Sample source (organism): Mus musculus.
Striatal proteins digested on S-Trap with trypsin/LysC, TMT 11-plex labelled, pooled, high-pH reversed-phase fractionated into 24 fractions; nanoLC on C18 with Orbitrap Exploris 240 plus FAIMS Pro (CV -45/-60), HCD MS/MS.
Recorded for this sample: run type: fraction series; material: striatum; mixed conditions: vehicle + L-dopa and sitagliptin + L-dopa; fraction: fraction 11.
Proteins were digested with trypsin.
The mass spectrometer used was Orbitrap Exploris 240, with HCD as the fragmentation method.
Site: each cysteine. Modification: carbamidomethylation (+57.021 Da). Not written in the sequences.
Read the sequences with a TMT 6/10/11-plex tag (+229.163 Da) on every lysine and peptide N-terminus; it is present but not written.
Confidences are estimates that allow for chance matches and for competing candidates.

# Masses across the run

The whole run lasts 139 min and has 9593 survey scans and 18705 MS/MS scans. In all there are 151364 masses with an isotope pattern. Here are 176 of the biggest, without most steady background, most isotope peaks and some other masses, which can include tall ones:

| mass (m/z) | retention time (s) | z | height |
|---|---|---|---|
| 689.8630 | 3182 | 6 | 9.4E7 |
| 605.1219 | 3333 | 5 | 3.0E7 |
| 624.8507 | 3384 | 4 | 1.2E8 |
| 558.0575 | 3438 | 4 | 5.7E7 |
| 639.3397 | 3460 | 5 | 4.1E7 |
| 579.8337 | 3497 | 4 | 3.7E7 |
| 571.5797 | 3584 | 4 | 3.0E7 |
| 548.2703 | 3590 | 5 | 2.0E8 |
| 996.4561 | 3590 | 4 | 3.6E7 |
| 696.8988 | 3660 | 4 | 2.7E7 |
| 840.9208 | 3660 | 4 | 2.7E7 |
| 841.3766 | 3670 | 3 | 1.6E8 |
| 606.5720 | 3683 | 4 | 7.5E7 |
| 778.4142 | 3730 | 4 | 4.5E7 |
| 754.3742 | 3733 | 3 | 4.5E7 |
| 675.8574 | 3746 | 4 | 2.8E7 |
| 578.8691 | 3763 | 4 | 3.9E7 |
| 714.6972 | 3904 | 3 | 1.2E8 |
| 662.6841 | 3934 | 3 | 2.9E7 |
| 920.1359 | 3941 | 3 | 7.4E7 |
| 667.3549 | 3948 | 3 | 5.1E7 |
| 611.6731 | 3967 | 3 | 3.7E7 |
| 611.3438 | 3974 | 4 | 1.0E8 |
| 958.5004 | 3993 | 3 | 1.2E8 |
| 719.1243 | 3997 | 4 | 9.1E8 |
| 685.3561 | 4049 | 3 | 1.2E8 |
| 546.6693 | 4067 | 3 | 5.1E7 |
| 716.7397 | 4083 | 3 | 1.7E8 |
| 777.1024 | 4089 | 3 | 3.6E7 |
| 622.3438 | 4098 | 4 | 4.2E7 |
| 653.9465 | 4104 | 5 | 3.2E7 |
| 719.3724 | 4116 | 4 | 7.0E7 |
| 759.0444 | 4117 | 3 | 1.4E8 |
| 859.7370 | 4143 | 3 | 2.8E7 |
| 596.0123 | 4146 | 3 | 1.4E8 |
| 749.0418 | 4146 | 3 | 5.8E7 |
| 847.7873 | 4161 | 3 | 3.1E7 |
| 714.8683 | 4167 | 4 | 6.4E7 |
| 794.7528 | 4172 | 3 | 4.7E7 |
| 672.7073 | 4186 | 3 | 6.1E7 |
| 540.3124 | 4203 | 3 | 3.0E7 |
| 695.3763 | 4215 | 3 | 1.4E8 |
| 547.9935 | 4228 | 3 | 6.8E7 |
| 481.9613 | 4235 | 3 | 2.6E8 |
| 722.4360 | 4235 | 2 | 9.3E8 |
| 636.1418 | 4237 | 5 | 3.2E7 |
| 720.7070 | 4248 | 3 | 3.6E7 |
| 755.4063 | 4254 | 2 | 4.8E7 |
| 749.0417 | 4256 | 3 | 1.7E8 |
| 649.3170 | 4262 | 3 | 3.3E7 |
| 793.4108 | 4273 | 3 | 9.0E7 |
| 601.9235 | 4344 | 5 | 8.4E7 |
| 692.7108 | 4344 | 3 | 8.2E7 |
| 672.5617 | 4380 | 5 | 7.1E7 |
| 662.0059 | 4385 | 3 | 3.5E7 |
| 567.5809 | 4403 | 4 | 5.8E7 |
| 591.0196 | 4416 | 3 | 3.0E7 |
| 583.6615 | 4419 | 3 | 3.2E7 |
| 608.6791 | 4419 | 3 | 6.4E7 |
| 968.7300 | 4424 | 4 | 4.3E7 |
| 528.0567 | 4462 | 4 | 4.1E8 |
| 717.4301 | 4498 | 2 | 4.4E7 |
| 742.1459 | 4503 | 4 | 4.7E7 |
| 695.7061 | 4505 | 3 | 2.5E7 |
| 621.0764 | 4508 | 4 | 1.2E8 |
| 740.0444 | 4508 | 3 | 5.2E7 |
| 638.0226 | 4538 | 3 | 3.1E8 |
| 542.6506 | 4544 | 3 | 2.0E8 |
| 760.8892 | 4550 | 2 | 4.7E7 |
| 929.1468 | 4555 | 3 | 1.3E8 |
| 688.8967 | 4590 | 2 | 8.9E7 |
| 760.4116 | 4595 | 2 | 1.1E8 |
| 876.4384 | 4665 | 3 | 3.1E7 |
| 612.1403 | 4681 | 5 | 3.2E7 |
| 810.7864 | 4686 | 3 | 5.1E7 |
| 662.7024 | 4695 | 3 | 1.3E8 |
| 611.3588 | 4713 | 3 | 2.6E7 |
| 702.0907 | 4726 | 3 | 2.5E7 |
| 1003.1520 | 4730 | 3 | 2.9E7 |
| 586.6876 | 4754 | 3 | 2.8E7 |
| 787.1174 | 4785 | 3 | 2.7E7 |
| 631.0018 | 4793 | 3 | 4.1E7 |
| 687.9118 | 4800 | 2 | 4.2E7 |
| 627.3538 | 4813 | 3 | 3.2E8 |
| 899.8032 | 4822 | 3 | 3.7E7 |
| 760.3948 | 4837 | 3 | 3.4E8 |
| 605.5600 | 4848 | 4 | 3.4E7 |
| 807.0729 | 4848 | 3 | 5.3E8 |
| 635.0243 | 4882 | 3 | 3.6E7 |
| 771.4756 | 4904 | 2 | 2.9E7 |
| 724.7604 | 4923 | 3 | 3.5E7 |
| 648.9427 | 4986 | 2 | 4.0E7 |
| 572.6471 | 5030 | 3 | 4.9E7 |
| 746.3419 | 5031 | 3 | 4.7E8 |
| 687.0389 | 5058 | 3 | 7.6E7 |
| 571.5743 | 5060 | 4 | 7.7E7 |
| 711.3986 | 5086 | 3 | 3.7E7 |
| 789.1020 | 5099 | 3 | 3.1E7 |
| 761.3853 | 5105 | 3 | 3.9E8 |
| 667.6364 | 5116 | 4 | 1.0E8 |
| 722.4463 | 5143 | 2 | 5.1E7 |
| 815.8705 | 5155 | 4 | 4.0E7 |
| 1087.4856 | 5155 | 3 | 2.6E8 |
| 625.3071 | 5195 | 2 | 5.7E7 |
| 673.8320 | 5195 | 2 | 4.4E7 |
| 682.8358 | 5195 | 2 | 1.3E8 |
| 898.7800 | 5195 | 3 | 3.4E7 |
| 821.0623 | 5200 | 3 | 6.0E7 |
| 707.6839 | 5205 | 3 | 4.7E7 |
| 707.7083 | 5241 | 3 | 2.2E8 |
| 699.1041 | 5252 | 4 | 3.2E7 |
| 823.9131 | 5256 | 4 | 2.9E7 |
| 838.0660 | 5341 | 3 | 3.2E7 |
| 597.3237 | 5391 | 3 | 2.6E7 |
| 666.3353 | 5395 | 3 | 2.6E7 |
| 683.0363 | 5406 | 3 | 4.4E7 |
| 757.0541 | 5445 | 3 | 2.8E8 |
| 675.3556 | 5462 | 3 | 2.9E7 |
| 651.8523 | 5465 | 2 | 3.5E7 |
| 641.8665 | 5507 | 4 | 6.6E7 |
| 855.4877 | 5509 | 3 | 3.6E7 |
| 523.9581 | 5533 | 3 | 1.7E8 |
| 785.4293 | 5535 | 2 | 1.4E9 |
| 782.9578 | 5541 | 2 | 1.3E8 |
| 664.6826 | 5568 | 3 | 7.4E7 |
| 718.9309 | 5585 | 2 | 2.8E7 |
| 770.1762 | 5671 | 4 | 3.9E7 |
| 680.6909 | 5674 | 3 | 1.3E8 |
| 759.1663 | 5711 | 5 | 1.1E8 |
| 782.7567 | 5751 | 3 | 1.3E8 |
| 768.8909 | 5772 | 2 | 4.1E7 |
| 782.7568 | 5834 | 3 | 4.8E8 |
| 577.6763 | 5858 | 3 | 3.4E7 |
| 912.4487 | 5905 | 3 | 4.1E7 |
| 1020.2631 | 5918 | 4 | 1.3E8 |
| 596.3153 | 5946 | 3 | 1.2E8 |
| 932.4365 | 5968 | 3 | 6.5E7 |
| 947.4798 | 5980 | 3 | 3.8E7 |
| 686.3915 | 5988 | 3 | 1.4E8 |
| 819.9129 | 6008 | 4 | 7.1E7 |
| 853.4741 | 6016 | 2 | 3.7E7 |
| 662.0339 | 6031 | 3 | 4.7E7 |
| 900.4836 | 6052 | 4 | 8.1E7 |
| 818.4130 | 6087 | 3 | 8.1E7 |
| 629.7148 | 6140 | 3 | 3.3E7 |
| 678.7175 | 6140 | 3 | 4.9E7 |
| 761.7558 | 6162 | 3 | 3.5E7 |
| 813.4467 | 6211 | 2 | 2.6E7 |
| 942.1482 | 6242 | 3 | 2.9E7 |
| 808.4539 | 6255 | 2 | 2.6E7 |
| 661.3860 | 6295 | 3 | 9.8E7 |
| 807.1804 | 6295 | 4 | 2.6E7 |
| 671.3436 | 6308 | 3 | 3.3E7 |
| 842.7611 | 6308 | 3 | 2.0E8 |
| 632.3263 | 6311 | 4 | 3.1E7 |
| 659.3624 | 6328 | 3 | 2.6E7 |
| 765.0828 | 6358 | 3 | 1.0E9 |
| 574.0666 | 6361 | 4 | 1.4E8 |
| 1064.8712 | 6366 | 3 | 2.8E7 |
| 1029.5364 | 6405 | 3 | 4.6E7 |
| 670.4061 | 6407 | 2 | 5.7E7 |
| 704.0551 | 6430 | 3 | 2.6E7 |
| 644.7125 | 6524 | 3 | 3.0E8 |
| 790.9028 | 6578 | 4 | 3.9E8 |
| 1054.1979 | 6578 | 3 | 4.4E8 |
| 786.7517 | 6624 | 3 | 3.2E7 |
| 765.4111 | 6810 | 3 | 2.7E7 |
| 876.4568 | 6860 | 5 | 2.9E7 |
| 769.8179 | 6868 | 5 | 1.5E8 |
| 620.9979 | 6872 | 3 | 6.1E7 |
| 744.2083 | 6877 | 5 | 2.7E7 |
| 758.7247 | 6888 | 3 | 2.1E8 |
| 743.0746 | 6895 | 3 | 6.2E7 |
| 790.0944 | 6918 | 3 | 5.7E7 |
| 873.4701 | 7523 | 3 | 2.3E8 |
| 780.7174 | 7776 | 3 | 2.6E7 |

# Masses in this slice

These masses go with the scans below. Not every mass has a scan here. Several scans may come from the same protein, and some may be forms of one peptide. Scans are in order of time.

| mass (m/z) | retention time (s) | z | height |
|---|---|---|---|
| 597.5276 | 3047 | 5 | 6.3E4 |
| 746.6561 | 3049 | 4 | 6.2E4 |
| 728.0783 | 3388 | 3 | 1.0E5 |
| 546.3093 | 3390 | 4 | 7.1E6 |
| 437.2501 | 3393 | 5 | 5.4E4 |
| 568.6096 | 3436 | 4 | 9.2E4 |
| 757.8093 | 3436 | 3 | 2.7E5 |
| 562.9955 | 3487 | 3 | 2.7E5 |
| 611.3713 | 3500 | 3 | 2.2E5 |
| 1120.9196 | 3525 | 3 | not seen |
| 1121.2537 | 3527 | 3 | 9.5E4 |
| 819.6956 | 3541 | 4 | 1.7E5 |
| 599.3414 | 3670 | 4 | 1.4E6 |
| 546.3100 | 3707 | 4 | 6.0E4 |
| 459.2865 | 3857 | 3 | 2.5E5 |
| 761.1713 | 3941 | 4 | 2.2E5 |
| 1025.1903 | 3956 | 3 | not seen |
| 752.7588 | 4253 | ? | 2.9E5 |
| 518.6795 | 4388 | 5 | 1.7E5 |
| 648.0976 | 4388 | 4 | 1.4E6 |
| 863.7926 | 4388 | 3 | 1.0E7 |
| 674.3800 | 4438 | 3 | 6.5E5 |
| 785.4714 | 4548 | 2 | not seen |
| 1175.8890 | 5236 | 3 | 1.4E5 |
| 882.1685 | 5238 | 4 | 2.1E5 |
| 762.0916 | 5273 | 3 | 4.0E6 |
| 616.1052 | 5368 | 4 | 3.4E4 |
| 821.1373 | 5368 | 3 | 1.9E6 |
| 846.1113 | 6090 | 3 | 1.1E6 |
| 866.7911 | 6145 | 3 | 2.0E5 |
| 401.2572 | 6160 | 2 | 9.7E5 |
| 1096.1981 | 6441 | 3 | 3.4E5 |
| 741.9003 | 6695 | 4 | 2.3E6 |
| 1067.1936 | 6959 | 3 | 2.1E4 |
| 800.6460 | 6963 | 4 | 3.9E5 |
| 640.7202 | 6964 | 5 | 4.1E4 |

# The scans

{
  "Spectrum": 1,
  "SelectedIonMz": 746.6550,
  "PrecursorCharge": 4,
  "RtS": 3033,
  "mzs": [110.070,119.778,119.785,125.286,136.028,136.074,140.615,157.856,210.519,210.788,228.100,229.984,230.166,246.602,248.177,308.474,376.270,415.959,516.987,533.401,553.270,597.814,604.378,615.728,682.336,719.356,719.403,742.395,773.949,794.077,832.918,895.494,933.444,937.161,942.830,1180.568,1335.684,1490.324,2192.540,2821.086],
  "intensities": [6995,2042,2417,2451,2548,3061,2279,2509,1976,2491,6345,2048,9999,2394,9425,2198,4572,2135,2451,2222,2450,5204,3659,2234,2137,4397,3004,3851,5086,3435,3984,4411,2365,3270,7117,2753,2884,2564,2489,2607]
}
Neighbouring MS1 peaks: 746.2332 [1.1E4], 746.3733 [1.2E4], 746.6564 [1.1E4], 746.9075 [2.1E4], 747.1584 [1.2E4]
Peak annotations: 376.270: y1 +K; 604.378: y3 +VE; 719.403: y4 +D; 773.949: y10^2; 895.494: y12^2 +QD; 597.814: b9^2; 719.356: b11^2 +QD; 832.918: b13^2 +IN; 794.077: b18^3; 742.395: precursor-NH3^4; 110.070: imm. H; 230.166: cleaved tag
Candidate: AAHTAERLDQDINATKADVEK (very likely, 90%)
Protein: Cdc42-interacting protein 4 (Trip10, Q8CJ53)

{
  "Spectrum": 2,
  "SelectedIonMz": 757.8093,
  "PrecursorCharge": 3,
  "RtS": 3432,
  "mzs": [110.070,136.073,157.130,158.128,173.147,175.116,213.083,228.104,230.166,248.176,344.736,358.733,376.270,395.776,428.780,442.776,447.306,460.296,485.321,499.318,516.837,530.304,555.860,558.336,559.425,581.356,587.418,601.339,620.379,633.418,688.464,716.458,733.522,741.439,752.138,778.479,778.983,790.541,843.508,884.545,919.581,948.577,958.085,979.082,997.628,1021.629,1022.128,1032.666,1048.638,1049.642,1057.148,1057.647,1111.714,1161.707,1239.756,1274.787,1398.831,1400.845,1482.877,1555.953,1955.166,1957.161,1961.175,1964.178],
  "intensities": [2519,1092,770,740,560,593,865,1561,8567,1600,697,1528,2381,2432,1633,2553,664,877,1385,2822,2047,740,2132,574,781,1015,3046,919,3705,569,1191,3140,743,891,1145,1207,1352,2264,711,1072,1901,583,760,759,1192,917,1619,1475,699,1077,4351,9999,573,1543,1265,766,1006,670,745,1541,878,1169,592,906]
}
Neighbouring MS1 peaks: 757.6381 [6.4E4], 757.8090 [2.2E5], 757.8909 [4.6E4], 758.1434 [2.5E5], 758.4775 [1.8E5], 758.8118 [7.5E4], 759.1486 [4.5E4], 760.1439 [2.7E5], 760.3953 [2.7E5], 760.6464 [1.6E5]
Peak annotations: 376.270: y1 +K; 733.522: y2 +K; 790.541: y3 +G; 395.776: y3^2; 919.581: y4 +E; 460.296: y4^2; 1032.666: y5 +L; 516.837: y5^2; 1161.707: y6 +E; 581.356: y6^2; 1274.787: y7 +L; 1555.953: y10 +PAL; 778.479: y10^2; 587.418: b1 +K; 716.458: b2 +E; 358.733: b2^2; 884.545: b4 +PA; 442.776: b4^2; 997.628: b5 +L; 499.318: b5^2; 555.860: b6^2 +L; 1239.756: b7 +E; 620.379: b7^2; 741.439: b9^2 +LE; 948.577: b11^2 +GK; 559.425: a1; 688.464: a2; 752.138: precursor-NH3^3; 230.166: cleaved tag; 778.983: y10^2+i
Candidate: KEPALLELEGKK (near certain, 99%)
Protein: Adenylyl cyclase-associated protein 1 (Cap1, P40124)

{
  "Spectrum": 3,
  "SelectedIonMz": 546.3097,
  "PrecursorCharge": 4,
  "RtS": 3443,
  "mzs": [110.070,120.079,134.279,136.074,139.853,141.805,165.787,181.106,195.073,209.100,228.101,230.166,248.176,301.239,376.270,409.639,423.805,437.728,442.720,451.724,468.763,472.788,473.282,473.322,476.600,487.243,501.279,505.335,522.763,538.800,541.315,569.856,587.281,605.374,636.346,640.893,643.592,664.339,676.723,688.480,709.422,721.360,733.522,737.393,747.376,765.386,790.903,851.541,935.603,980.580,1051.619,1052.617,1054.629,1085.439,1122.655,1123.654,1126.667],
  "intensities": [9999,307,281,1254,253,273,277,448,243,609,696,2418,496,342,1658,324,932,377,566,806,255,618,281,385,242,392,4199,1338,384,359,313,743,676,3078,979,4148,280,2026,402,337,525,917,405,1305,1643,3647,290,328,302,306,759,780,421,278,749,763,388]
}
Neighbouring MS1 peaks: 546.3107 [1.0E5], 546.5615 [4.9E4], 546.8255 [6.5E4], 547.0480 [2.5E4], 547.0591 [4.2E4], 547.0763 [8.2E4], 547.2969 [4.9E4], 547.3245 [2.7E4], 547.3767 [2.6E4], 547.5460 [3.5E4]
Peak annotations: 376.270: y1 +K; 733.522: y2 +K; 423.805: y3^2 +L; 505.335: y4^2 +Y; 569.856: y5^2 +E; 605.374: y6^2 +A; 640.893: y7^2 +A; 709.422: y8^2 +H; 473.282: y8^3; 501.279: b3 +VGD; 664.339: b4 +Y; 765.386: b5 +T; 451.724: b6^2 +H; 487.243: b7^2 +A; 522.763: b8^2 +A; 587.281: b9^2 +E; 747.376: b5-H2O; 442.720: b6-H2O^2; 301.239: a1; 636.346: a4; 737.393: a5; 181.106: HA-CO internal; 209.100: HA internal; 110.070: imm. H; 136.074: imm. Y; 230.166: cleaved tag
Candidate: VGDYTHAAEYLKK (near certain, 99%)
Protein: mRNA cap guanine-N(7) methyltransferase (Rnmt, Q9D0L8)

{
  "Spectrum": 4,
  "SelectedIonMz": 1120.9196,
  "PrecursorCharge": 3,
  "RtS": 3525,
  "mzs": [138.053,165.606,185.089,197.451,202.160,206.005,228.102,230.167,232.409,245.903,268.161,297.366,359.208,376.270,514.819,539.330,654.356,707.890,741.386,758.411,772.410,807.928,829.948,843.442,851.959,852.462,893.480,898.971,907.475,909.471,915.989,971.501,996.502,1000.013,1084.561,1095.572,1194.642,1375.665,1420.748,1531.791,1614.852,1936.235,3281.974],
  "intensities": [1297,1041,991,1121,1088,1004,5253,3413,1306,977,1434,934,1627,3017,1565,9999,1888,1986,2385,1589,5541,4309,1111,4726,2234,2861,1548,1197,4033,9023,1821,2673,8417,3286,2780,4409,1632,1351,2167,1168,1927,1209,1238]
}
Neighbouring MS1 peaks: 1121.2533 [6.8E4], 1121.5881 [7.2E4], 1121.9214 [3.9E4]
Peak annotations: 376.270: y1 +K; 539.330: y2 +Y; 654.356: y3 +D; 741.386: y4 +S; 909.471: y6 +PA; 996.502: y7 +S; 1095.572: y8 +V; 1194.642: y9 +V; 359.208: b1 +E; 514.819: b5^2; 707.890: b8^2 +QEE; 772.410: b9^2 +E; 1614.852: b10 +A; 807.928: b10^2; 843.442: b11^2 +A; 907.475: b12^2 +Q; 971.501: b13^2 +Q; 1000.013: b14^2 +G; 185.089: SP internal; 268.161: PAV internal; 230.167: cleaved tag
Candidate: ELAQKQEEEAAQQGPAVVSPASDYK (near certain, 99%)
Protein: Sperm-associated antigen 7 (Spag7, Q7TNE3)

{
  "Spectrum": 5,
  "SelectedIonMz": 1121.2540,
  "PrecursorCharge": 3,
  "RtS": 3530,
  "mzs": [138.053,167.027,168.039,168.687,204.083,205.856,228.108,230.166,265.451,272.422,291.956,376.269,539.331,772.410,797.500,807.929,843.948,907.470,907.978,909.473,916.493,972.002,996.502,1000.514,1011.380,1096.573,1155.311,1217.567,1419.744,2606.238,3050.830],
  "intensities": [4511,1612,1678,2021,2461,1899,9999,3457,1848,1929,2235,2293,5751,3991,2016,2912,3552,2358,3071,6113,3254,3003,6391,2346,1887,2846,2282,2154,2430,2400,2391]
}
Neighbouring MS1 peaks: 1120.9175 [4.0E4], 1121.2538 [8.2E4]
Peak annotations: 376.269: y1 +K; 539.331: y2 +Y; 909.473: y6; 996.502: y7 +S; 1419.744: y12; 772.410: b9^2; 807.929: b10^2 +A; 907.470: b12^2 +AQ; 230.166: cleaved tag; 907.978: b12^2+i
Candidate: ELAQKQEEEAAQQGPAVVSPASDYK with an M+1 precursor (likely, 75%); alternatively ELAQKQEEEAAQQ[Deamidated]GPAVVSPASDYK (long shot, 10%)
Deamidation and a 13C precursor both add about 1 Da.
Protein: Sperm-associated antigen 7 (Spag7, Q7TNE3)

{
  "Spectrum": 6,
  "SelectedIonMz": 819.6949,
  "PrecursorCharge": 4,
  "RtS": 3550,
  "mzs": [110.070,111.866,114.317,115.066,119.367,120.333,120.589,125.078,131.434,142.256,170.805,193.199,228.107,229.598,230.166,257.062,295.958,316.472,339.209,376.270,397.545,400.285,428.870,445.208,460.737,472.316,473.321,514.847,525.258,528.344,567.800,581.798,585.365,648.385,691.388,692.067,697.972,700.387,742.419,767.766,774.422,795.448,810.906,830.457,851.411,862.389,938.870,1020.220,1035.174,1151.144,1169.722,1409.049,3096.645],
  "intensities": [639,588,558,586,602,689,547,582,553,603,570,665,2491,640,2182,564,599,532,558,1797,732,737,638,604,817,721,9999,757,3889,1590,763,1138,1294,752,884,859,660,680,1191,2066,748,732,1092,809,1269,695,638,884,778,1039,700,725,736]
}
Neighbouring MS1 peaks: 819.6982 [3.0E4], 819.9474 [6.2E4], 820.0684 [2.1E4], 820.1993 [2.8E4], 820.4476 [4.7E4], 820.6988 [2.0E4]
Peak annotations: 376.270: y1 +K; 473.321: y2 +P; 742.419: y5 +PGD; 400.285: b3^2 +VKL; 528.344: b5^2 +QQ; 1169.722: b6 +N; 585.365: b6^2; 648.385: b11^3; 774.422: PGKFD internal; 230.166: cleaved tag
Candidate: VKLQQNPGKFDELDM[Oxidation]SPGDPK (very likely, 90%)
Protein: TBC1 domain family member 10A (Tbc1d10a, P58802)

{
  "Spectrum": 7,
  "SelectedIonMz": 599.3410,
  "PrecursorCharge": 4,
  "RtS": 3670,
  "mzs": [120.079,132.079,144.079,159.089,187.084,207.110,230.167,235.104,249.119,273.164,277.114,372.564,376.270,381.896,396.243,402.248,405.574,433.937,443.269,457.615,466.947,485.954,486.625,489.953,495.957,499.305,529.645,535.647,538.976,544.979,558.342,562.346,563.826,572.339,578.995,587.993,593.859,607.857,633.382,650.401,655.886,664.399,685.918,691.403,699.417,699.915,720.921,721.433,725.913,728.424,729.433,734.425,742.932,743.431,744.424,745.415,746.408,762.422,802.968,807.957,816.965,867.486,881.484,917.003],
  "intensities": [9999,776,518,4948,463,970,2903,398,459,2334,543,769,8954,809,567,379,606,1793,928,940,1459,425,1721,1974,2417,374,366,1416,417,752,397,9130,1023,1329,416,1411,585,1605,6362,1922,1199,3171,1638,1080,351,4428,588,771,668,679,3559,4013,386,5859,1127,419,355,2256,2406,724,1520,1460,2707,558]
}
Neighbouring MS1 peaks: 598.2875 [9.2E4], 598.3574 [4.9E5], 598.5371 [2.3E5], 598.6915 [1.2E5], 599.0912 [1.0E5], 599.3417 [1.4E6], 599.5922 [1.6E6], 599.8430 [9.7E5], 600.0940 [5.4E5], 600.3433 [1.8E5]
Peak annotations: 376.270: y1 +K; 562.346: y2 +W; 633.382: y3 +A; 762.422: y4 +E; 572.339: b6^2; 381.896: b6^3; 607.857: b7^2 +A; 405.574: b7^3; 664.399: b8^2 +L; 443.269: b8^3; 699.915: b9^2 +A; 466.947: b9^3; 743.431: b10^2 +S; 495.957: b10^3; 816.965: b11^2 +F; 544.979: b11^3; 881.484: b12^2 +E; 587.993: b12^3; 917.003: b13^2 +A; 273.164: y2-NH3^2; 499.305: b5-NH3^2; 563.826: b6-NH3^2; 655.886: b8-NH3^2; 691.403: b9-NH3^2; 734.425: b10-H2O^2; 807.957: b11-H2O^2; 207.110: SF-CO internal; 235.104: SF internal; 249.119: FE-CO internal; 277.114: FE internal; 120.079: imm. F; 159.089: imm. W; 230.167: cleaved tag
Candidate: AAKREEALASFEAWK (near certain, 99%)
Protein: Microtubule-associated protein 9 (Map9, Q3TRR0)

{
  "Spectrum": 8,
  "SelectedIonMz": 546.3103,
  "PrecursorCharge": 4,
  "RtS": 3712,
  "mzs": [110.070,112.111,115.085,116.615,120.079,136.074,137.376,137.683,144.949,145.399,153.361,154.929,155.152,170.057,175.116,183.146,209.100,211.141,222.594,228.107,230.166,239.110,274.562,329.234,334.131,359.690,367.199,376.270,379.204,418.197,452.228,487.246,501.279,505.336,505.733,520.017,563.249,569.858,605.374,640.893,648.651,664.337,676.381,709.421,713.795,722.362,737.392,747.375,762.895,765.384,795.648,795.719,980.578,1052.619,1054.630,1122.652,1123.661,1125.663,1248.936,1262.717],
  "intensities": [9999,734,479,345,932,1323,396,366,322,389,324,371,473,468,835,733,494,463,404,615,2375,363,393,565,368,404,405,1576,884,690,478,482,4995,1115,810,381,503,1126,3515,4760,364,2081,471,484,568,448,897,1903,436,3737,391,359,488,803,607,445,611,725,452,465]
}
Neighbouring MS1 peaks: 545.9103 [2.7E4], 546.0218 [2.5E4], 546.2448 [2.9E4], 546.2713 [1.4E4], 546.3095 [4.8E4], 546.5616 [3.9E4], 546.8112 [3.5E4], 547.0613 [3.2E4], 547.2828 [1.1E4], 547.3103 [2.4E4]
The same precursor as scan 3, but 4 min later. Recurring here: scan 3's b5, b7^2, y1, y4^2, y5^2, y6^2, y7^2 and y8^2.
Peak annotations: 376.270: y1 +K; 505.336: y4^2 +YLK; 569.858: y5^2 +E; 605.374: y6^2 +A; 640.893: y7^2 +A; 709.421: y8^2 +H; 329.234: b1 +V; 501.279: b3 +GD; 664.337: b4 +Y; 765.384: b5 +T; 487.246: b7^2 +HA; 747.375: b5-H2O; 737.392: a5; 209.100: HA internal; 239.110: TH internal; 110.070: imm. H; 136.074: imm. Y; 230.166: cleaved tag
Candidate: VGDYTHAAEYLKK (near certain, 99%)
Protein: mRNA cap guanine-N(7) methyltransferase (Rnmt, Q9D0L8)

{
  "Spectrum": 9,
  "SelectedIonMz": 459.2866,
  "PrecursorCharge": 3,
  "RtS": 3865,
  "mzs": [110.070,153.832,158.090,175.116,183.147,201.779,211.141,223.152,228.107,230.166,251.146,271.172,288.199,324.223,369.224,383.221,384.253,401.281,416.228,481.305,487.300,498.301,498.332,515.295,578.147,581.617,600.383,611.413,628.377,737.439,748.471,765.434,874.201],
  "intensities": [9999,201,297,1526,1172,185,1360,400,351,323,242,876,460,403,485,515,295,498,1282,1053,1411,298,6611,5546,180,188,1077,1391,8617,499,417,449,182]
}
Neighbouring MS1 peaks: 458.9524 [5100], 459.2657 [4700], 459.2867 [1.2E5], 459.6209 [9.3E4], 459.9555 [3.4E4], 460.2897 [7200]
Peak annotations: 175.116: y1 +R; 288.199: y2 +I; 401.281: y3 +I; 498.332: y4 +P; 611.413: y5 +I; 748.471: y6 +H; 416.228: b2 +EG; 515.295: b3 +V; 628.377: b4 +L; 765.434: b5 +H; 383.221: b5^2; 158.090: y1-NH3; 271.172: y2-NH3; 384.253: y3-NH3; 481.305: y4-NH3; 487.300: a3; 600.383: a4; 737.439: a5; 183.147: IP-CO internal; 211.141: IP internal; 223.152: LH-CO internal; 251.146: LH internal; 324.223: IPI internal; 110.070: imm. H; 230.166: cleaved tag
Candidate: EGVLHIPIIR (near certain, 99%)
Protein: Extracellular matrix organizing protein FRAS1 (Fras1, Q80T14)

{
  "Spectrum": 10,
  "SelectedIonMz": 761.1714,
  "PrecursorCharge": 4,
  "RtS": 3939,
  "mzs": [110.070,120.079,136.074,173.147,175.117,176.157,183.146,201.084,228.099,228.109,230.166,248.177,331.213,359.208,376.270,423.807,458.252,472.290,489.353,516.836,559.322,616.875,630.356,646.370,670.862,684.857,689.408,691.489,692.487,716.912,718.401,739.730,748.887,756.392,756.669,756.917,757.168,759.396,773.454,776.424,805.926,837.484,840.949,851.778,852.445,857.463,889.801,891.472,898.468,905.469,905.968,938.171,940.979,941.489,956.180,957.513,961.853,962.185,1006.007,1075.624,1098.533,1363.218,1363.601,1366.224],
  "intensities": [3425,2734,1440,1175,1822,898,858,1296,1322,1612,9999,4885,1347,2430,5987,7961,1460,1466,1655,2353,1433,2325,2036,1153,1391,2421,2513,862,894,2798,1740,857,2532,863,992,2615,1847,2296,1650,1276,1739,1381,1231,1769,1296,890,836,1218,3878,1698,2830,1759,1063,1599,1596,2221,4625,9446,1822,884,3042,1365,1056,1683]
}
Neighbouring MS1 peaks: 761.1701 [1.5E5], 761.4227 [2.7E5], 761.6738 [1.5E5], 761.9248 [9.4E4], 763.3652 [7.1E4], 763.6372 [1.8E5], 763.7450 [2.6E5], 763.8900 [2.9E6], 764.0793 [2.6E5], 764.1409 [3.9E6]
Peak annotations: 376.270: y1 +K; 489.353: y2 +I; 423.807: y3^2 +K; 516.836: y5^2 +AD; 616.875: y7^2 +AE; 716.912: y9^2 +AE; 773.454: y10^2 +I; 837.484: y11^2 +Q; 857.463: y19^3; 359.208: b1 +E; 472.290: b2 +L; 559.322: b3 +S; 630.356: b4 +A; 759.396: b5 +E; 458.252: b6^2 +R; 684.857: b10^2; 748.887: b11^2 +Q; 840.949: b13^2 +IA; 905.469: b14^2 +E; 940.979: b15^2 +A; 1098.533: b18^2 +EAD; 851.778: b19^3 +K; 898.468: b6-NH3; 331.213: a1; 756.669: precursor-H2O^4; 756.917: precursor-NH3^4; 201.084: AE internal; 230.166: cleaved tag; 757.168: precursor-NH3^4+i; 905.968: b14^2+i; 941.489: b15^2+i
Candidate: ELSAERPLNEQIAEAEADKIK (near certain, 99%)
Protein: Secretogranin-3 (Scg3, P47867)

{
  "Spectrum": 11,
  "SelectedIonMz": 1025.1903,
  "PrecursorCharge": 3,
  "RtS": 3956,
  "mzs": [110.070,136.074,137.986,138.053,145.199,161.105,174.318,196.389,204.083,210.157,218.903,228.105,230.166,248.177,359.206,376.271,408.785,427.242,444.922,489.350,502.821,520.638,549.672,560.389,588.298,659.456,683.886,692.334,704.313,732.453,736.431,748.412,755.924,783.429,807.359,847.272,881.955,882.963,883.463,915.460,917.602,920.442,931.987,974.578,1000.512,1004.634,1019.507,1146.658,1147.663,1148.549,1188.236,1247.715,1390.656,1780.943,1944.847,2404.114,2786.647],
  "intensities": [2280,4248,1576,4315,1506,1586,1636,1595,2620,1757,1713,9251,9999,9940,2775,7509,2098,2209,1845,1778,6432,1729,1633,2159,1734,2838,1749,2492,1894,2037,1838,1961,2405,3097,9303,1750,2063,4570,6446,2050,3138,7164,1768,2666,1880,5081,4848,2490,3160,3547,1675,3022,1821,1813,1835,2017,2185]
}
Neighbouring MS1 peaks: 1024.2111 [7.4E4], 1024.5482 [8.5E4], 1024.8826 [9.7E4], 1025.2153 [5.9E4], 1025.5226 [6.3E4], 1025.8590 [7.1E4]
Peak annotations: 376.271: y1 +K; 917.602: y4 +PSK; 1004.634: y5 +S; 502.821: y5^2; 1247.715: y7 +QD; 359.206: b1 +E; 692.334: b4 +FGE; 807.359: b5 +D; 920.442: b6 +L; 1019.507: b7 +V; 1148.549: b8 +E; 1390.656: b10 +QN; 136.074: imm. Y; 230.166: cleaved tag
Candidate: EFGEDLVEQNSSYVQDSPSKK (near certain, 99%)
Protein: mRNA cap guanine-N(7) methyltransferase (Rnmt, Q9D0L8)

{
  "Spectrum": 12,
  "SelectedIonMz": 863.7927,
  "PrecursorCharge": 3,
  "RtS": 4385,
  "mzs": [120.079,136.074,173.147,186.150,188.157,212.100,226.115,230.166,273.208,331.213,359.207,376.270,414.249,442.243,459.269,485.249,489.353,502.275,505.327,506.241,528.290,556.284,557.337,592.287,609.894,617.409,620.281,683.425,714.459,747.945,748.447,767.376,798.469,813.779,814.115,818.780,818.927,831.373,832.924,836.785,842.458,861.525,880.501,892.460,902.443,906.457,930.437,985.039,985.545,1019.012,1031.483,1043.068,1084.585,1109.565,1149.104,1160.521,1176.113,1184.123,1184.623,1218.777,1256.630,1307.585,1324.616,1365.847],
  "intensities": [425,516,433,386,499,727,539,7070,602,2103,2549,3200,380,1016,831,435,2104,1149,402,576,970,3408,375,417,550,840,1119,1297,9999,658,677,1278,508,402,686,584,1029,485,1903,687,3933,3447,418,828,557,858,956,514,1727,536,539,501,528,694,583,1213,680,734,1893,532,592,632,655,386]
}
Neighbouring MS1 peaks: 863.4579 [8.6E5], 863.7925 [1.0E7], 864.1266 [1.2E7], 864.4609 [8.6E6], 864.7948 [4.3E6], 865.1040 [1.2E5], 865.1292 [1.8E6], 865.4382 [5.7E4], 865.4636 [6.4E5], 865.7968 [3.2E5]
Peak annotations: 376.270: y1 +K; 489.353: y2 +I; 617.409: y3 +Q; 714.459: y4 +P; 861.525: y5 +F; 1218.777: y6 +K; 609.894: y6^2; 1365.847: y7 +F; 683.425: y7^2; 747.945: y8^2 +E; 798.469: y9^2 +T; 985.545: y12^2 +PNY; 359.207: b1 +E; 506.241: b2 +M[Oxidation]; 620.281: b3 +N; 831.373: b5 +PN; 442.243: b2-CH4SO; 556.284: b3-CH4SO; 767.376: b5-CH4SO; 930.437: b6-CH4SO; 1031.483: b7-CH4SO; 1160.521: b8-CH4SO; 1307.585: b9-CH4SO; 331.213: a1; 592.287: a3; 842.458: precursor-CH4SO^3; 212.100: NP internal; 226.115: PQ internal; 505.327: FK internal; 120.079: imm. F; 136.074: imm. Y; 230.166: cleaved tag; 748.447: y8^2+i
Candidate: EM[Oxidation]NPNYTEFKFPQIK (near certain, 99%)
Protein: Glycogen synthase kinase-3 beta (Gsk3b, Q9WV60) (or a close relative)

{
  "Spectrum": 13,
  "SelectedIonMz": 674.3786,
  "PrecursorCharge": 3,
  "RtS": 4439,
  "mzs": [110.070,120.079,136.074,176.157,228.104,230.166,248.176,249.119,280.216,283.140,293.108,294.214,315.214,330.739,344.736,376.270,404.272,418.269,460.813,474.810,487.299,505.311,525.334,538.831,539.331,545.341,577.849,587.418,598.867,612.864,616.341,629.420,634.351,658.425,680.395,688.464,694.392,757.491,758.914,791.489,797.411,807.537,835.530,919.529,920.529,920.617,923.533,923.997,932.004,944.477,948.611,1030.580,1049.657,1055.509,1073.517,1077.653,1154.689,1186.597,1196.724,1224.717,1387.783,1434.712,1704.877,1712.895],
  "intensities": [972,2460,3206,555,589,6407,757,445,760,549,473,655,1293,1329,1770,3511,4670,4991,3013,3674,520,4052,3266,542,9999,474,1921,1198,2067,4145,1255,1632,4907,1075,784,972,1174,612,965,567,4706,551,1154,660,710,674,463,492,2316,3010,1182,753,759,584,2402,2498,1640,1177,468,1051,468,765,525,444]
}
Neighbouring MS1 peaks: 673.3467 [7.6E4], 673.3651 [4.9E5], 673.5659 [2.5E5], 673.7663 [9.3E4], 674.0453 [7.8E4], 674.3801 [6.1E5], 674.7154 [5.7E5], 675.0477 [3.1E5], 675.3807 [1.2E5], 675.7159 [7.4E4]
Peak annotations: 376.270: y1 +K; 505.311: y2 +E; 634.351: y3 +E; 797.411: y4 +Y; 944.477: y5 +F; 1073.517: y6 +E; 1186.597: y7 +L; 1434.712: y9 +TF; 587.418: b1 +K; 294.214: b1^2; 688.464: b2 +T; 344.736: b2^2; 835.530: b3 +F; 418.269: b3^2; 948.611: b4 +L; 474.810: b4^2; 1077.653: b5 +E; 539.331: b5^2; 1224.717: b6 +F; 612.864: b6^2; 1387.783: b7 +Y; 694.392: b7^2; 758.914: b8^2 +E; 487.299: y2-H2O; 616.341: y3-H2O; 1055.509: y6-H2O; 807.537: a3; 920.617: a4; 1049.657: a5; 1196.724: a6; 249.119: TF internal; 293.108: YE internal; 120.079: imm. F; 136.074: imm. Y; 230.166: cleaved tag
Candidate: KTFLEFYEEK (near certain, 99%)
Protein: mRNA cap guanine-N(7) methyltransferase (Rnmt, Q9D0L8)

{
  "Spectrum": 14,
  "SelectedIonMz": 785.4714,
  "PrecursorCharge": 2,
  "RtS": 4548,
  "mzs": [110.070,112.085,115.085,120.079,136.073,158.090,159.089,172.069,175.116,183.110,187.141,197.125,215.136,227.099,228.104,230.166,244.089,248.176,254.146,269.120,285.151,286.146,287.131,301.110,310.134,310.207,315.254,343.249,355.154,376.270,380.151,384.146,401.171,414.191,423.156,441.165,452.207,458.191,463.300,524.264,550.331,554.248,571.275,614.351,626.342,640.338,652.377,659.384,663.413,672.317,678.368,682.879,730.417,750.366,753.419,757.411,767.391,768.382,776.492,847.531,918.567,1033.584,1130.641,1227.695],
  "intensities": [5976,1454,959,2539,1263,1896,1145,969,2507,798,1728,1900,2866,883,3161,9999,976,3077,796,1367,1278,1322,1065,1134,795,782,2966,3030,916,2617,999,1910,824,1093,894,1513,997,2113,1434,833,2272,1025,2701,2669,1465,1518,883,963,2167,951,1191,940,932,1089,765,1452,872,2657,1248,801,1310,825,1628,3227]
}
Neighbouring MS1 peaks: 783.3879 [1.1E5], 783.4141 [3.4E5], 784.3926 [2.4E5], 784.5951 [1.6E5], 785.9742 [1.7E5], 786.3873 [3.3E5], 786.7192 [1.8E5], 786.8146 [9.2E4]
Peak annotations: 376.270: y1 +K; 463.300: y2 +S; 550.331: y3 +S; 663.413: y4 +L; 776.492: y5 +L; 847.531: y6 +A; 918.567: y7 +A; 1033.584: y8 +D; 1130.641: y9 +P; 1227.695: y10 +P; 614.351: y10^2; 343.249: b1 +L; 652.377: b4 +PPD; 315.254: a1; 310.134: PPD internal; 355.154: PDAA internal; 452.207: PPDAA internal; 230.166: cleaved tag
Candidate: LPPDAALLSSK (near certain, 99%)
Protein: TBC1 domain family member 10A (Tbc1d10a, P58802)

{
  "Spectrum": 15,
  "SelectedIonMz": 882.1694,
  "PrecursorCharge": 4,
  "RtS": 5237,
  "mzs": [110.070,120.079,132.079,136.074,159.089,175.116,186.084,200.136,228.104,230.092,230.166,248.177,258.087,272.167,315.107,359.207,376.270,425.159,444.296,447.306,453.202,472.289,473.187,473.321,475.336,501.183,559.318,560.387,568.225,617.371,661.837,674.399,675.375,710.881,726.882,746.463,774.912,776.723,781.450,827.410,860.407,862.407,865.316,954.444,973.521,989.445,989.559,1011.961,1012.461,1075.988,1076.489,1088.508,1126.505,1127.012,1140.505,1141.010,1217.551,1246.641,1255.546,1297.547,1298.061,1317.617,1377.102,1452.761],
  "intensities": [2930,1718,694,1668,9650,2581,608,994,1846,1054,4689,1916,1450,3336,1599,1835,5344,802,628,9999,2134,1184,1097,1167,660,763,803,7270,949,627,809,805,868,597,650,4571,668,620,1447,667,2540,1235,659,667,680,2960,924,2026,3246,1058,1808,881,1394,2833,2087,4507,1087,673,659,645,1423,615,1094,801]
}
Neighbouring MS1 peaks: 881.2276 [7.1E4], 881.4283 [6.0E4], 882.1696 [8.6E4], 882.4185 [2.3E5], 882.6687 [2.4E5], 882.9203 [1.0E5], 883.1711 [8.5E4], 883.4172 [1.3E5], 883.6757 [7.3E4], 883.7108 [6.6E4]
Peak annotations: 376.270: y1 +K; 447.306: y2 +A; 560.387: y3 +L; 746.463: y4 +W; 989.559: y6 +GW; 1246.641: y8 +PC; 359.207: b1 +E; 472.289: b2 +I; 559.318: b3 +S; 860.407: b6 +EGD; 989.445: b7 +E; 1088.508: b8 +V; 1217.551: b9 +E; 954.444: b15^2; 1011.961: b16^2 +D; 1075.988: b17^2 +Q; 1140.505: b18^2 +E; 1297.547: b21^2 +PCG; 444.296: a2; 186.084: AN internal; 230.092: PC-CO internal; 258.087: PC internal; 315.107: PCG internal; 501.183: PCGW internal; 136.074: imm. Y; 159.089: imm. W; 230.166: cleaved tag; 1012.461: b16^2+i; 1076.489: b17^2+i; 1141.010: b18^2+i
Candidate: EISEGDEVEVYSRANDQEPCGWWLAK (near certain, 99%)
Protein: RNA-binding protein FXR1 (Fxr1, Q61584)

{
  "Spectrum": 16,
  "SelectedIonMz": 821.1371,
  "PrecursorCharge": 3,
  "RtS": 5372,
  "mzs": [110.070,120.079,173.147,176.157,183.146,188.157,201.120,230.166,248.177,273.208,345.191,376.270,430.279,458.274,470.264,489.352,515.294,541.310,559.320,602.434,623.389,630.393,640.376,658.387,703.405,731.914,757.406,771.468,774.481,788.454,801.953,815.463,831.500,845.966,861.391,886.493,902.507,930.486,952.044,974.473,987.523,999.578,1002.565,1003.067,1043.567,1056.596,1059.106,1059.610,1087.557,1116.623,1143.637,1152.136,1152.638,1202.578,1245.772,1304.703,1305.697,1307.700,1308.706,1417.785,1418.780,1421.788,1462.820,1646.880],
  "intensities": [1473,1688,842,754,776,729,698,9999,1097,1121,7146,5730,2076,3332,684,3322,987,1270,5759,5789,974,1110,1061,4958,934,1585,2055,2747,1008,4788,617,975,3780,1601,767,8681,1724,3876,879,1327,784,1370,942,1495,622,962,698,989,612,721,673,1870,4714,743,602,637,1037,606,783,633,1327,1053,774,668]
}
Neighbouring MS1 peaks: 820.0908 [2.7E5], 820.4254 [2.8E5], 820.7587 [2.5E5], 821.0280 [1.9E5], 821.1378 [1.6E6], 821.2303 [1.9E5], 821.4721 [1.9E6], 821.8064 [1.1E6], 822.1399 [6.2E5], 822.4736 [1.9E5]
Peak annotations: 376.270: y1 +K; 489.352: y2 +L; 602.434: y3 +L; 774.481: y5 +GD; 831.500: y6 +G; 1245.772: y8 +GK; 623.389: y8^2; 703.405: y9^2 +C; 1462.820: y10 +G; 731.914: y10^2; 788.454: y11^2 +L; 845.966: y12^2 +D; 902.507: y13^2 +L; 952.044: y14^2 +V; 1002.565: y15^2 +T; 1059.106: y16^2 +I; 345.191: b1 +D; 458.274: b2 +I; 559.320: b3 +T; 658.387: b4 +V; 771.468: b5 +L; 886.493: b6 +D; 999.578: b7 +L; 1056.596: b8 +G; 930.486: b14^2; 1043.567: b16^2 +LL; 541.310: b3-H2O; 640.376: b4-H2O; 430.279: a2; 630.393: a4; 815.463: precursor-NH3^3; 201.120: TV internal; 230.166: cleaved tag; 1003.067: y15^2+i; 1059.610: y16^2+i
Candidate: DITVLDLGCGKGGDLLK (near certain, 99%)
Protein: mRNA cap guanine-N(7) methyltransferase (Rnmt, Q9D0L8)

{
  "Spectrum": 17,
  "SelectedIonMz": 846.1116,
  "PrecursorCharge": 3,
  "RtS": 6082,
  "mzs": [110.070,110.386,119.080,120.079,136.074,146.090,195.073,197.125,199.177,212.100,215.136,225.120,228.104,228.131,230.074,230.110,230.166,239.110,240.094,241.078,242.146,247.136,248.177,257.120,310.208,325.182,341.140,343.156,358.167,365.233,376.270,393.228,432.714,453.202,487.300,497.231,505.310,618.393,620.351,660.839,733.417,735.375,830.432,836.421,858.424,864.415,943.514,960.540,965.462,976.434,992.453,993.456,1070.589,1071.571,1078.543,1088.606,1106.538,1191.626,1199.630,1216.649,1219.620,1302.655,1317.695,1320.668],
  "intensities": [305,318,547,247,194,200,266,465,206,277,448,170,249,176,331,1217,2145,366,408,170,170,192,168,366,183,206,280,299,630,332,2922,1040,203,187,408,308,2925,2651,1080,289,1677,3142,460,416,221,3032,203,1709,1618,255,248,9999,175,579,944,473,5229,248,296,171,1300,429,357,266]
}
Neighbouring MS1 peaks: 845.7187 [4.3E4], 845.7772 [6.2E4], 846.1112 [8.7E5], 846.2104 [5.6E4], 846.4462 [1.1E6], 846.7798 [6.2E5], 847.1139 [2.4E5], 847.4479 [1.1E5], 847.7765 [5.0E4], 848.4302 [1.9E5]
Peak annotations: 376.270: y1 +K; 505.310: y2 +E; 618.393: y3 +L; 733.417: y4 +D; 960.540: y6 +LN; 1088.606: y7 +Q; 1216.649: y8 +Q; 1317.695: y9 +T; 393.228: b1 +Y; 620.351: b3 +LN; 735.375: b4 +D; 864.415: b5 +E; 993.456: b6 +E; 1106.538: b7 +L; 1219.620: b8 +I; 1320.668: b9 +T; 487.300: y2-H2O; 830.432: y5-NH3; 943.514: y6-NH3; 1070.589: y7-H2O; 1071.571: y7-NH3; 1199.630: y8-NH3; 976.434: b6-NH3; 1302.655: b9-H2O; 365.233: a1; 836.421: a5; 965.462: a6; 1078.543: a7; 1191.626: a8; 197.125: IT-H2O internal; 212.100: TQ-H2O internal; 215.136: IT internal; 228.131: LN internal; 230.074: ND internal; 230.110: TQ internal; 242.146: QL internal; 257.120: QQ internal; 343.156: LND internal; 358.167: TQQ internal; 136.074: imm. Y; 230.166: cleaved tag
Candidate: YLNDEELITQQLNDLEK (near certain, 99%)
Protein: SRC kinase signaling inhibitor 1 (Srcin1, Q9QWI6)

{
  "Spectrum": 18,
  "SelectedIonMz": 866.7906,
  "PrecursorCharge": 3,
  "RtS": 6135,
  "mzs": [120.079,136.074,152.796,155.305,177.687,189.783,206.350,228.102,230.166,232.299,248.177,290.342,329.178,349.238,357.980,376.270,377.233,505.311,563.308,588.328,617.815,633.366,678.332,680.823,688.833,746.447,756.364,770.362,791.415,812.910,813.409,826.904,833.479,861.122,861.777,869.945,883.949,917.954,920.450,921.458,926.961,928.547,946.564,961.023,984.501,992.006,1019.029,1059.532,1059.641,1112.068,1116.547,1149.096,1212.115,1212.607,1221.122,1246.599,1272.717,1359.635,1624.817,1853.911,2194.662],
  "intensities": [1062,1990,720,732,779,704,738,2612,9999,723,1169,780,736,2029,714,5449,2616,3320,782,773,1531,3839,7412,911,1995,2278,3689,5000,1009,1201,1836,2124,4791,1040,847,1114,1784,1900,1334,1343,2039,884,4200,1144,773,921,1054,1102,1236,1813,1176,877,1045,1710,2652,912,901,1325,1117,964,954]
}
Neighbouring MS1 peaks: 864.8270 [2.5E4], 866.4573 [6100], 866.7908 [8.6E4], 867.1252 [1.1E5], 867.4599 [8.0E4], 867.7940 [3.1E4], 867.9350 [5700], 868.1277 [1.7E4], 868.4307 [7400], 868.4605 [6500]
Peak annotations: 376.270: y1 +K; 505.311: y2 +E; 633.366: y3 +Q; 746.447: y4 +L; 833.479: y5 +S; 946.564: y6 +L; 1059.641: y7 +I; 961.023: y14^2; 377.233: b1 +F; 563.308: b2 +W; 678.332: b3 +D; 791.415: b4 +L; 920.450: b5 +E; 688.833: b9^2; 770.362: b10^2 +Y; 826.904: b11^2 +I; 926.961: b13^2 +LS; 928.547: y6-H2O; 1059.532: b6-NH3; 1116.547: b7-NH3; 1359.635: b9-NH3; 917.954: b13-H2O^2; 349.238: a1; 861.122: precursor-NH3^3; 329.178: SLQ internal; 120.079: imm. F; 136.074: imm. Y; 230.166: cleaved tag; 921.458: b5+i
Candidate: FWDLERGENYILSLQEK (near certain, 99%)
Protein: Intraflagellar transport protein 140 homolog (Ift140, E9PY46)

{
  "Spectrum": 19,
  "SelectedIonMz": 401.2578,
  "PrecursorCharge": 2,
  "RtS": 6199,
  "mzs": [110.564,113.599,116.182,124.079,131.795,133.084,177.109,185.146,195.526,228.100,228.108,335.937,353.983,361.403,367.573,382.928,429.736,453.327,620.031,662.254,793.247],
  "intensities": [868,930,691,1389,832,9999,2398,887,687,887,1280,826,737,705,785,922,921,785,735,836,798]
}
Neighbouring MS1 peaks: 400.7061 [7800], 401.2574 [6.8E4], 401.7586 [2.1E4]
Peak annotations: -
Candidate: unassigned

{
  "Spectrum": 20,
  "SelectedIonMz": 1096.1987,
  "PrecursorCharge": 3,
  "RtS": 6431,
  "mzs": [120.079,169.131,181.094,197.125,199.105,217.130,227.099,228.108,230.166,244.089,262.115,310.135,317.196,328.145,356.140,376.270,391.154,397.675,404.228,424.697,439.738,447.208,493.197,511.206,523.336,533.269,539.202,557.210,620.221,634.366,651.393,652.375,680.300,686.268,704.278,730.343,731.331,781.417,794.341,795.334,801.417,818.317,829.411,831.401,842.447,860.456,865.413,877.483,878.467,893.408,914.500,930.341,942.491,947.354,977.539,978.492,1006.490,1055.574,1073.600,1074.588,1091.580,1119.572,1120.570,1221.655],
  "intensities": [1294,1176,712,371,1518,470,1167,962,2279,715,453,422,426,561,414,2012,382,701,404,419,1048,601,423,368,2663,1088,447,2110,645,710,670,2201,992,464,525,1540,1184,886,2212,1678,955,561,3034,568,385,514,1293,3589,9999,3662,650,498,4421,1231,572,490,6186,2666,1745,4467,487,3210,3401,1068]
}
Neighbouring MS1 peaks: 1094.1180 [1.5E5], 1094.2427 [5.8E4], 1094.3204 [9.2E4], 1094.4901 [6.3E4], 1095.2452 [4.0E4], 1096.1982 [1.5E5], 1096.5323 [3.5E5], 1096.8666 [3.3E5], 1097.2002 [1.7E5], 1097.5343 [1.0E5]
Peak annotations: 376.270: y1 +K; 523.336: y2 +F; 652.375: y3 +Q[Deamidated]; 781.417: y4 +E; 878.467: y5 +P; 439.738: y5^2; 977.539: y6 +V; 1074.588: y7 +P; 1221.655: y8 +F; 317.196: b1 +S; 404.228: b2 +S; 533.269: b3 +E; 680.300: b4 +M[Oxidation]; 794.341: b5 +N; 893.408: b6 +V; 1006.490: b7 +L; 1119.572: b8 +I; 634.366: y3-H2O; 860.456: y5-H2O; 730.343: b5-CH4SO; 829.411: b6-CH4SO; 942.491: b7-CH4SO; 1055.574: b8-CH4SO; 865.413: a6; 978.492: a7; 1091.580: a8; 169.131: PV-CO internal; 181.094: PT-H2O internal; 197.125: PV internal; 199.105: PT internal; 227.099: PE internal; 244.089: NE internal; 262.115: FN internal; 310.135: PTE-H2O internal; 328.145: PTE internal; 356.140: PEQ[Deamidated] internal; 391.154: FNE internal; 557.210: PTEGGD internal; 120.079: imm. F; 230.166: cleaved tag; 1120.570: b8+i
Candidate: SSEM[Oxidation]NVLIPTEGGDFNEFPVPEQ[Deamidated]FK (near certain, 98%)
Protein: Adenylyl cyclase-associated protein 1 (Cap1, P40124)

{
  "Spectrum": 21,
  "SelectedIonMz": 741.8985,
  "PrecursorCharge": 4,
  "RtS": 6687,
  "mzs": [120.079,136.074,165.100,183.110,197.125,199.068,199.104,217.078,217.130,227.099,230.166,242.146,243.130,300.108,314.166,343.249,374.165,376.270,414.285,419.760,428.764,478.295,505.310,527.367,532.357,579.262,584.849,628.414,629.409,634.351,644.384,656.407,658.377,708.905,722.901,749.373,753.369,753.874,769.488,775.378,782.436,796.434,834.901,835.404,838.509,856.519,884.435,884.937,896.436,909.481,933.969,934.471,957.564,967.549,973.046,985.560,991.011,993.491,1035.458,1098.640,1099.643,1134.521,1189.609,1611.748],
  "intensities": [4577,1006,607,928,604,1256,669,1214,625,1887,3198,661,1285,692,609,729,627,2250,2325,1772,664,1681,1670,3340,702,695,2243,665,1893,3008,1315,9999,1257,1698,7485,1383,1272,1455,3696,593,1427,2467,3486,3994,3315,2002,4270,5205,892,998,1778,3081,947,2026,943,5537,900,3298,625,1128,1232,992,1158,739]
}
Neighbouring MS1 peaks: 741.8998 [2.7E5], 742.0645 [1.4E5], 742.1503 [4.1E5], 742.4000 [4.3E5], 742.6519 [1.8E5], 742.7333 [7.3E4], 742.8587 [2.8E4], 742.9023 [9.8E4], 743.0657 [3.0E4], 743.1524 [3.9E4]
Peak annotations: 376.270: y1 +K; 505.310: y2 +E; 634.351: y3 +E; 749.373: y4 +D; 896.436: y5 +F; 993.491: y6 +P; 1189.609: y8 +PV; 753.369: y10^2 +CR; 834.901: y11^2 +Y; 884.435: y12^2 +V; 933.969: y13^2 +V; 343.249: b1 +I; 414.285: b2 +A; 527.367: b3 +L; 656.407: b4 +E; 769.488: b5 +L; 856.519: b6 +S; 985.560: b7 +E; 1098.640: b8 +L; 838.509: b6-H2O; 967.549: b7-H2O; 628.414: a4; 957.564: a7; 197.125: PV internal; 199.068: SE-H2O internal; 217.078: SE internal; 243.130: LE internal; 314.166: ALE internal; 579.262: VYCR internal; 120.079: imm. F; 136.074: imm. Y; 230.166: cleaved tag; 753.874: y10^2+i; 835.404: y11^2+i; 884.937: y12^2+i; 934.471: y13^2+i; 1099.643: b8+i
Candidate: IALELSELVVYCRPVPFDEEK (near certain, 99%)
Protein: 1-phosphatidylinositol 4,5-bisphosphate phosphodiesterase gamma-1 (Plcg1, Q62077)

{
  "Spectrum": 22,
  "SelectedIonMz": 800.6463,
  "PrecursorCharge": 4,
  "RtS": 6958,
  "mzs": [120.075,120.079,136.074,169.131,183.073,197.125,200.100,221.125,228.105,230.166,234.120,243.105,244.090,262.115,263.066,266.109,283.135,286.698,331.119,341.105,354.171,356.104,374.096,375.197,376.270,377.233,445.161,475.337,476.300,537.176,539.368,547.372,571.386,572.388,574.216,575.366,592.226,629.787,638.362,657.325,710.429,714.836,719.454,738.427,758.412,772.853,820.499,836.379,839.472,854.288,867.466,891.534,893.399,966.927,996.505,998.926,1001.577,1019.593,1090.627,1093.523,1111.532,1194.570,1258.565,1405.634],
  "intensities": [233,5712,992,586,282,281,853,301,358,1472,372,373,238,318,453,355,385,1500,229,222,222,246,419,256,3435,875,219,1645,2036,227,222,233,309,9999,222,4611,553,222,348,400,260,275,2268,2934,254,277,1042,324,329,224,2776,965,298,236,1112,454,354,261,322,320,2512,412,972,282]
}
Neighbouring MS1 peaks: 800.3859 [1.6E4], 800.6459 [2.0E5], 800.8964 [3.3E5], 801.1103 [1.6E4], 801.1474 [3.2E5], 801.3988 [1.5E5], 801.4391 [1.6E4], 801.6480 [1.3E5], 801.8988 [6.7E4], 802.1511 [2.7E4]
Peak annotations: 376.270: y1 +K; 475.337: y2 +V; 572.388: y3 +P; 286.698: y3^2; 719.454: y4 +F; 820.499: y5 +T; 891.534: y6 +A; 1019.593: y7 +Q; 1090.627: y8 +A; 377.233: b1 +F; 476.300: b2 +V; 575.366: b3 +V; 738.427: b4 +Y; 867.466: b5 +E; 996.505: b6 +E; 1111.532: b7 +D; 1258.565: b8 +M[Oxidation]; 1405.634: b9 +F; 1001.577: y7-H2O; 1093.523: b7-H2O; 1194.570: b8-CH4SO; 547.372: a3; 710.429: a4; 839.472: a5; 169.131: PV-CO internal; 197.125: PV internal; 200.100: AQ internal; 234.120: NF-CO internal; 243.105: QN internal; 244.090: DQ internal; 262.115: NF internal; 263.066: DM[Oxidation] internal; 331.119: SDQ internal; 375.197: NFL internal; 445.161: SDQN internal; 537.176: YEED internal; 120.079: imm. F; 136.074: imm. Y; 230.166: cleaved tag
Candidate: FVVYEEDM[Oxidation]FSDQNFLAQATFPVK (near certain, 99%)
Protein: 1-phosphatidylinositol 4,5-bisphosphate phosphodiesterase gamma-1 (Plcg1, Q62077)

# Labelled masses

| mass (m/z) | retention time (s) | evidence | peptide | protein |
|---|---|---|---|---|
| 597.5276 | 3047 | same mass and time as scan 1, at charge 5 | AAHTAERLDQDINATKADVEK | Trip10 |
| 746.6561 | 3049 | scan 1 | AAHTAERLDQDINATKADVEK | Trip10 |
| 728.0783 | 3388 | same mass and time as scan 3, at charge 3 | VGDYTHAAEYLKK | Rnmt |
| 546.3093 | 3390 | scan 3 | VGDYTHAAEYLKK | Rnmt |
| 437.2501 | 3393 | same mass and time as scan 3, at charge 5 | VGDYTHAAEYLKK | Rnmt |
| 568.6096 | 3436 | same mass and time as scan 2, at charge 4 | KEPALLELEGKK | Cap1 |
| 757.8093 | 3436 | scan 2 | KEPALLELEGKK | Cap1 |
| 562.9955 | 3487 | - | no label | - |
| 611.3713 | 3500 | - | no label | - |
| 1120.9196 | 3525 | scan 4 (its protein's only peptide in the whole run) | ELAQKQEEEAAQQGPAVVSPASDYK | Spag7 (rests on one peptide) |
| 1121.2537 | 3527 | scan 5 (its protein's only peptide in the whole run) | ELAQKQEEEAAQQGPAVVSPASDYK with an M+1 precursor (uncertain) | Spag7 (rests on one peptide) |
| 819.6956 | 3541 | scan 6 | VKLQQNPGKFDELDM[Oxidation]SPGDPK | Tbc1d10a |
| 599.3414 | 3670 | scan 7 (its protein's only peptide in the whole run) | AAKREEALASFEAWK | Map9 (rests on one peptide) |
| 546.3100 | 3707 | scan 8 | VGDYTHAAEYLKK | Rnmt |
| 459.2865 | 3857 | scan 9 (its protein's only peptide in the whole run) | EGVLHIPIIR | Fras1 (rests on one peptide) |
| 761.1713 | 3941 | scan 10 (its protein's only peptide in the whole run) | ELSAERPLNEQIAEAEADKIK | Scg3 (rests on one peptide) |
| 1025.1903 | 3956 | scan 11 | EFGEDLVEQNSSYVQDSPSKK | Rnmt |
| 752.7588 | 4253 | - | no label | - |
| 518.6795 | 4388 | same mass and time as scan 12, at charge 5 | EM[Oxidation]NPNYTEFKFPQIK | Gsk3b (or a close relative) |
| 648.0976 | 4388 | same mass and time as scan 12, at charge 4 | EM[Oxidation]NPNYTEFKFPQIK | Gsk3b (or a close relative) |
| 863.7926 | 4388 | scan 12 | EM[Oxidation]NPNYTEFKFPQIK | Gsk3b (or a close relative) |
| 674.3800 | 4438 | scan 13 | KTFLEFYEEK | Rnmt |
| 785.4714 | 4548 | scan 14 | LPPDAALLSSK | Tbc1d10a |
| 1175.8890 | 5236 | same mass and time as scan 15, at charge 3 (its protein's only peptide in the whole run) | EISEGDEVEVYSRANDQEPCGWWLAK | Fxr1 (rests on one peptide) |
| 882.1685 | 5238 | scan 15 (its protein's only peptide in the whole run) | EISEGDEVEVYSRANDQEPCGWWLAK | Fxr1 (rests on one peptide) |
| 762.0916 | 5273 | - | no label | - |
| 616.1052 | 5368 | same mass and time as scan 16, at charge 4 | DITVLDLGCGKGGDLLK | Rnmt |
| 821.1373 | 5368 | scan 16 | DITVLDLGCGKGGDLLK | Rnmt |
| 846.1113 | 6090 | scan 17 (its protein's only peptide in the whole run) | YLNDEELITQQLNDLEK | Srcin1 (rests on one peptide) |
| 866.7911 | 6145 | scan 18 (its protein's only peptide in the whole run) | FWDLERGENYILSLQEK | Ift140 (rests on one peptide) |
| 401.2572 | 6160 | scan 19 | no label | - |
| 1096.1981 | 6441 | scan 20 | SSEM[Oxidation]NVLIPTEGGDFNEFPVPEQ[Deamidated]FK | Cap1 |
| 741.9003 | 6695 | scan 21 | IALELSELVVYCRPVPFDEEK | Plcg1 |
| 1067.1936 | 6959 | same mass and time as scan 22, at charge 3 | FVVYEEDM[Oxidation]FSDQNFLAQATFPVK | Plcg1 |
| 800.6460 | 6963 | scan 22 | FVVYEEDM[Oxidation]FSDQNFLAQATFPVK | Plcg1 |
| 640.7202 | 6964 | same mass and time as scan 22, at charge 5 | FVVYEEDM[Oxidation]FSDQNFLAQATFPVK | Plcg1 |

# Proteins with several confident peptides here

- Scans 2 and 20: 2 peptides of Adenylyl cyclase-associated protein 1 (Cap1, P40124). These scans cover residues 316-327 and 433-457 of its 474 residues.
- Scans 3, 8, 11, 13 and 16: 4 peptides of mRNA cap guanine-N(7) methyltransferase (Rnmt, Q9D0L8). These scans cover residues 48-68, 187-203, 382-391 and 423-435 of its 465 residues.
- Scans 6 and 14: 2 peptides of TBC1 domain family member 10A (Tbc1d10a, P58802). These scans cover residues 129-149 and 412-422 of its 500 residues.
- Scans 21 and 22: 2 peptides of 1-phosphatidylinositol 4,5-bisphosphate phosphodiesterase gamma-1 (Plcg1, Q62077). These scans cover residues 949-969 and 1159-1181 of its 1302 residues.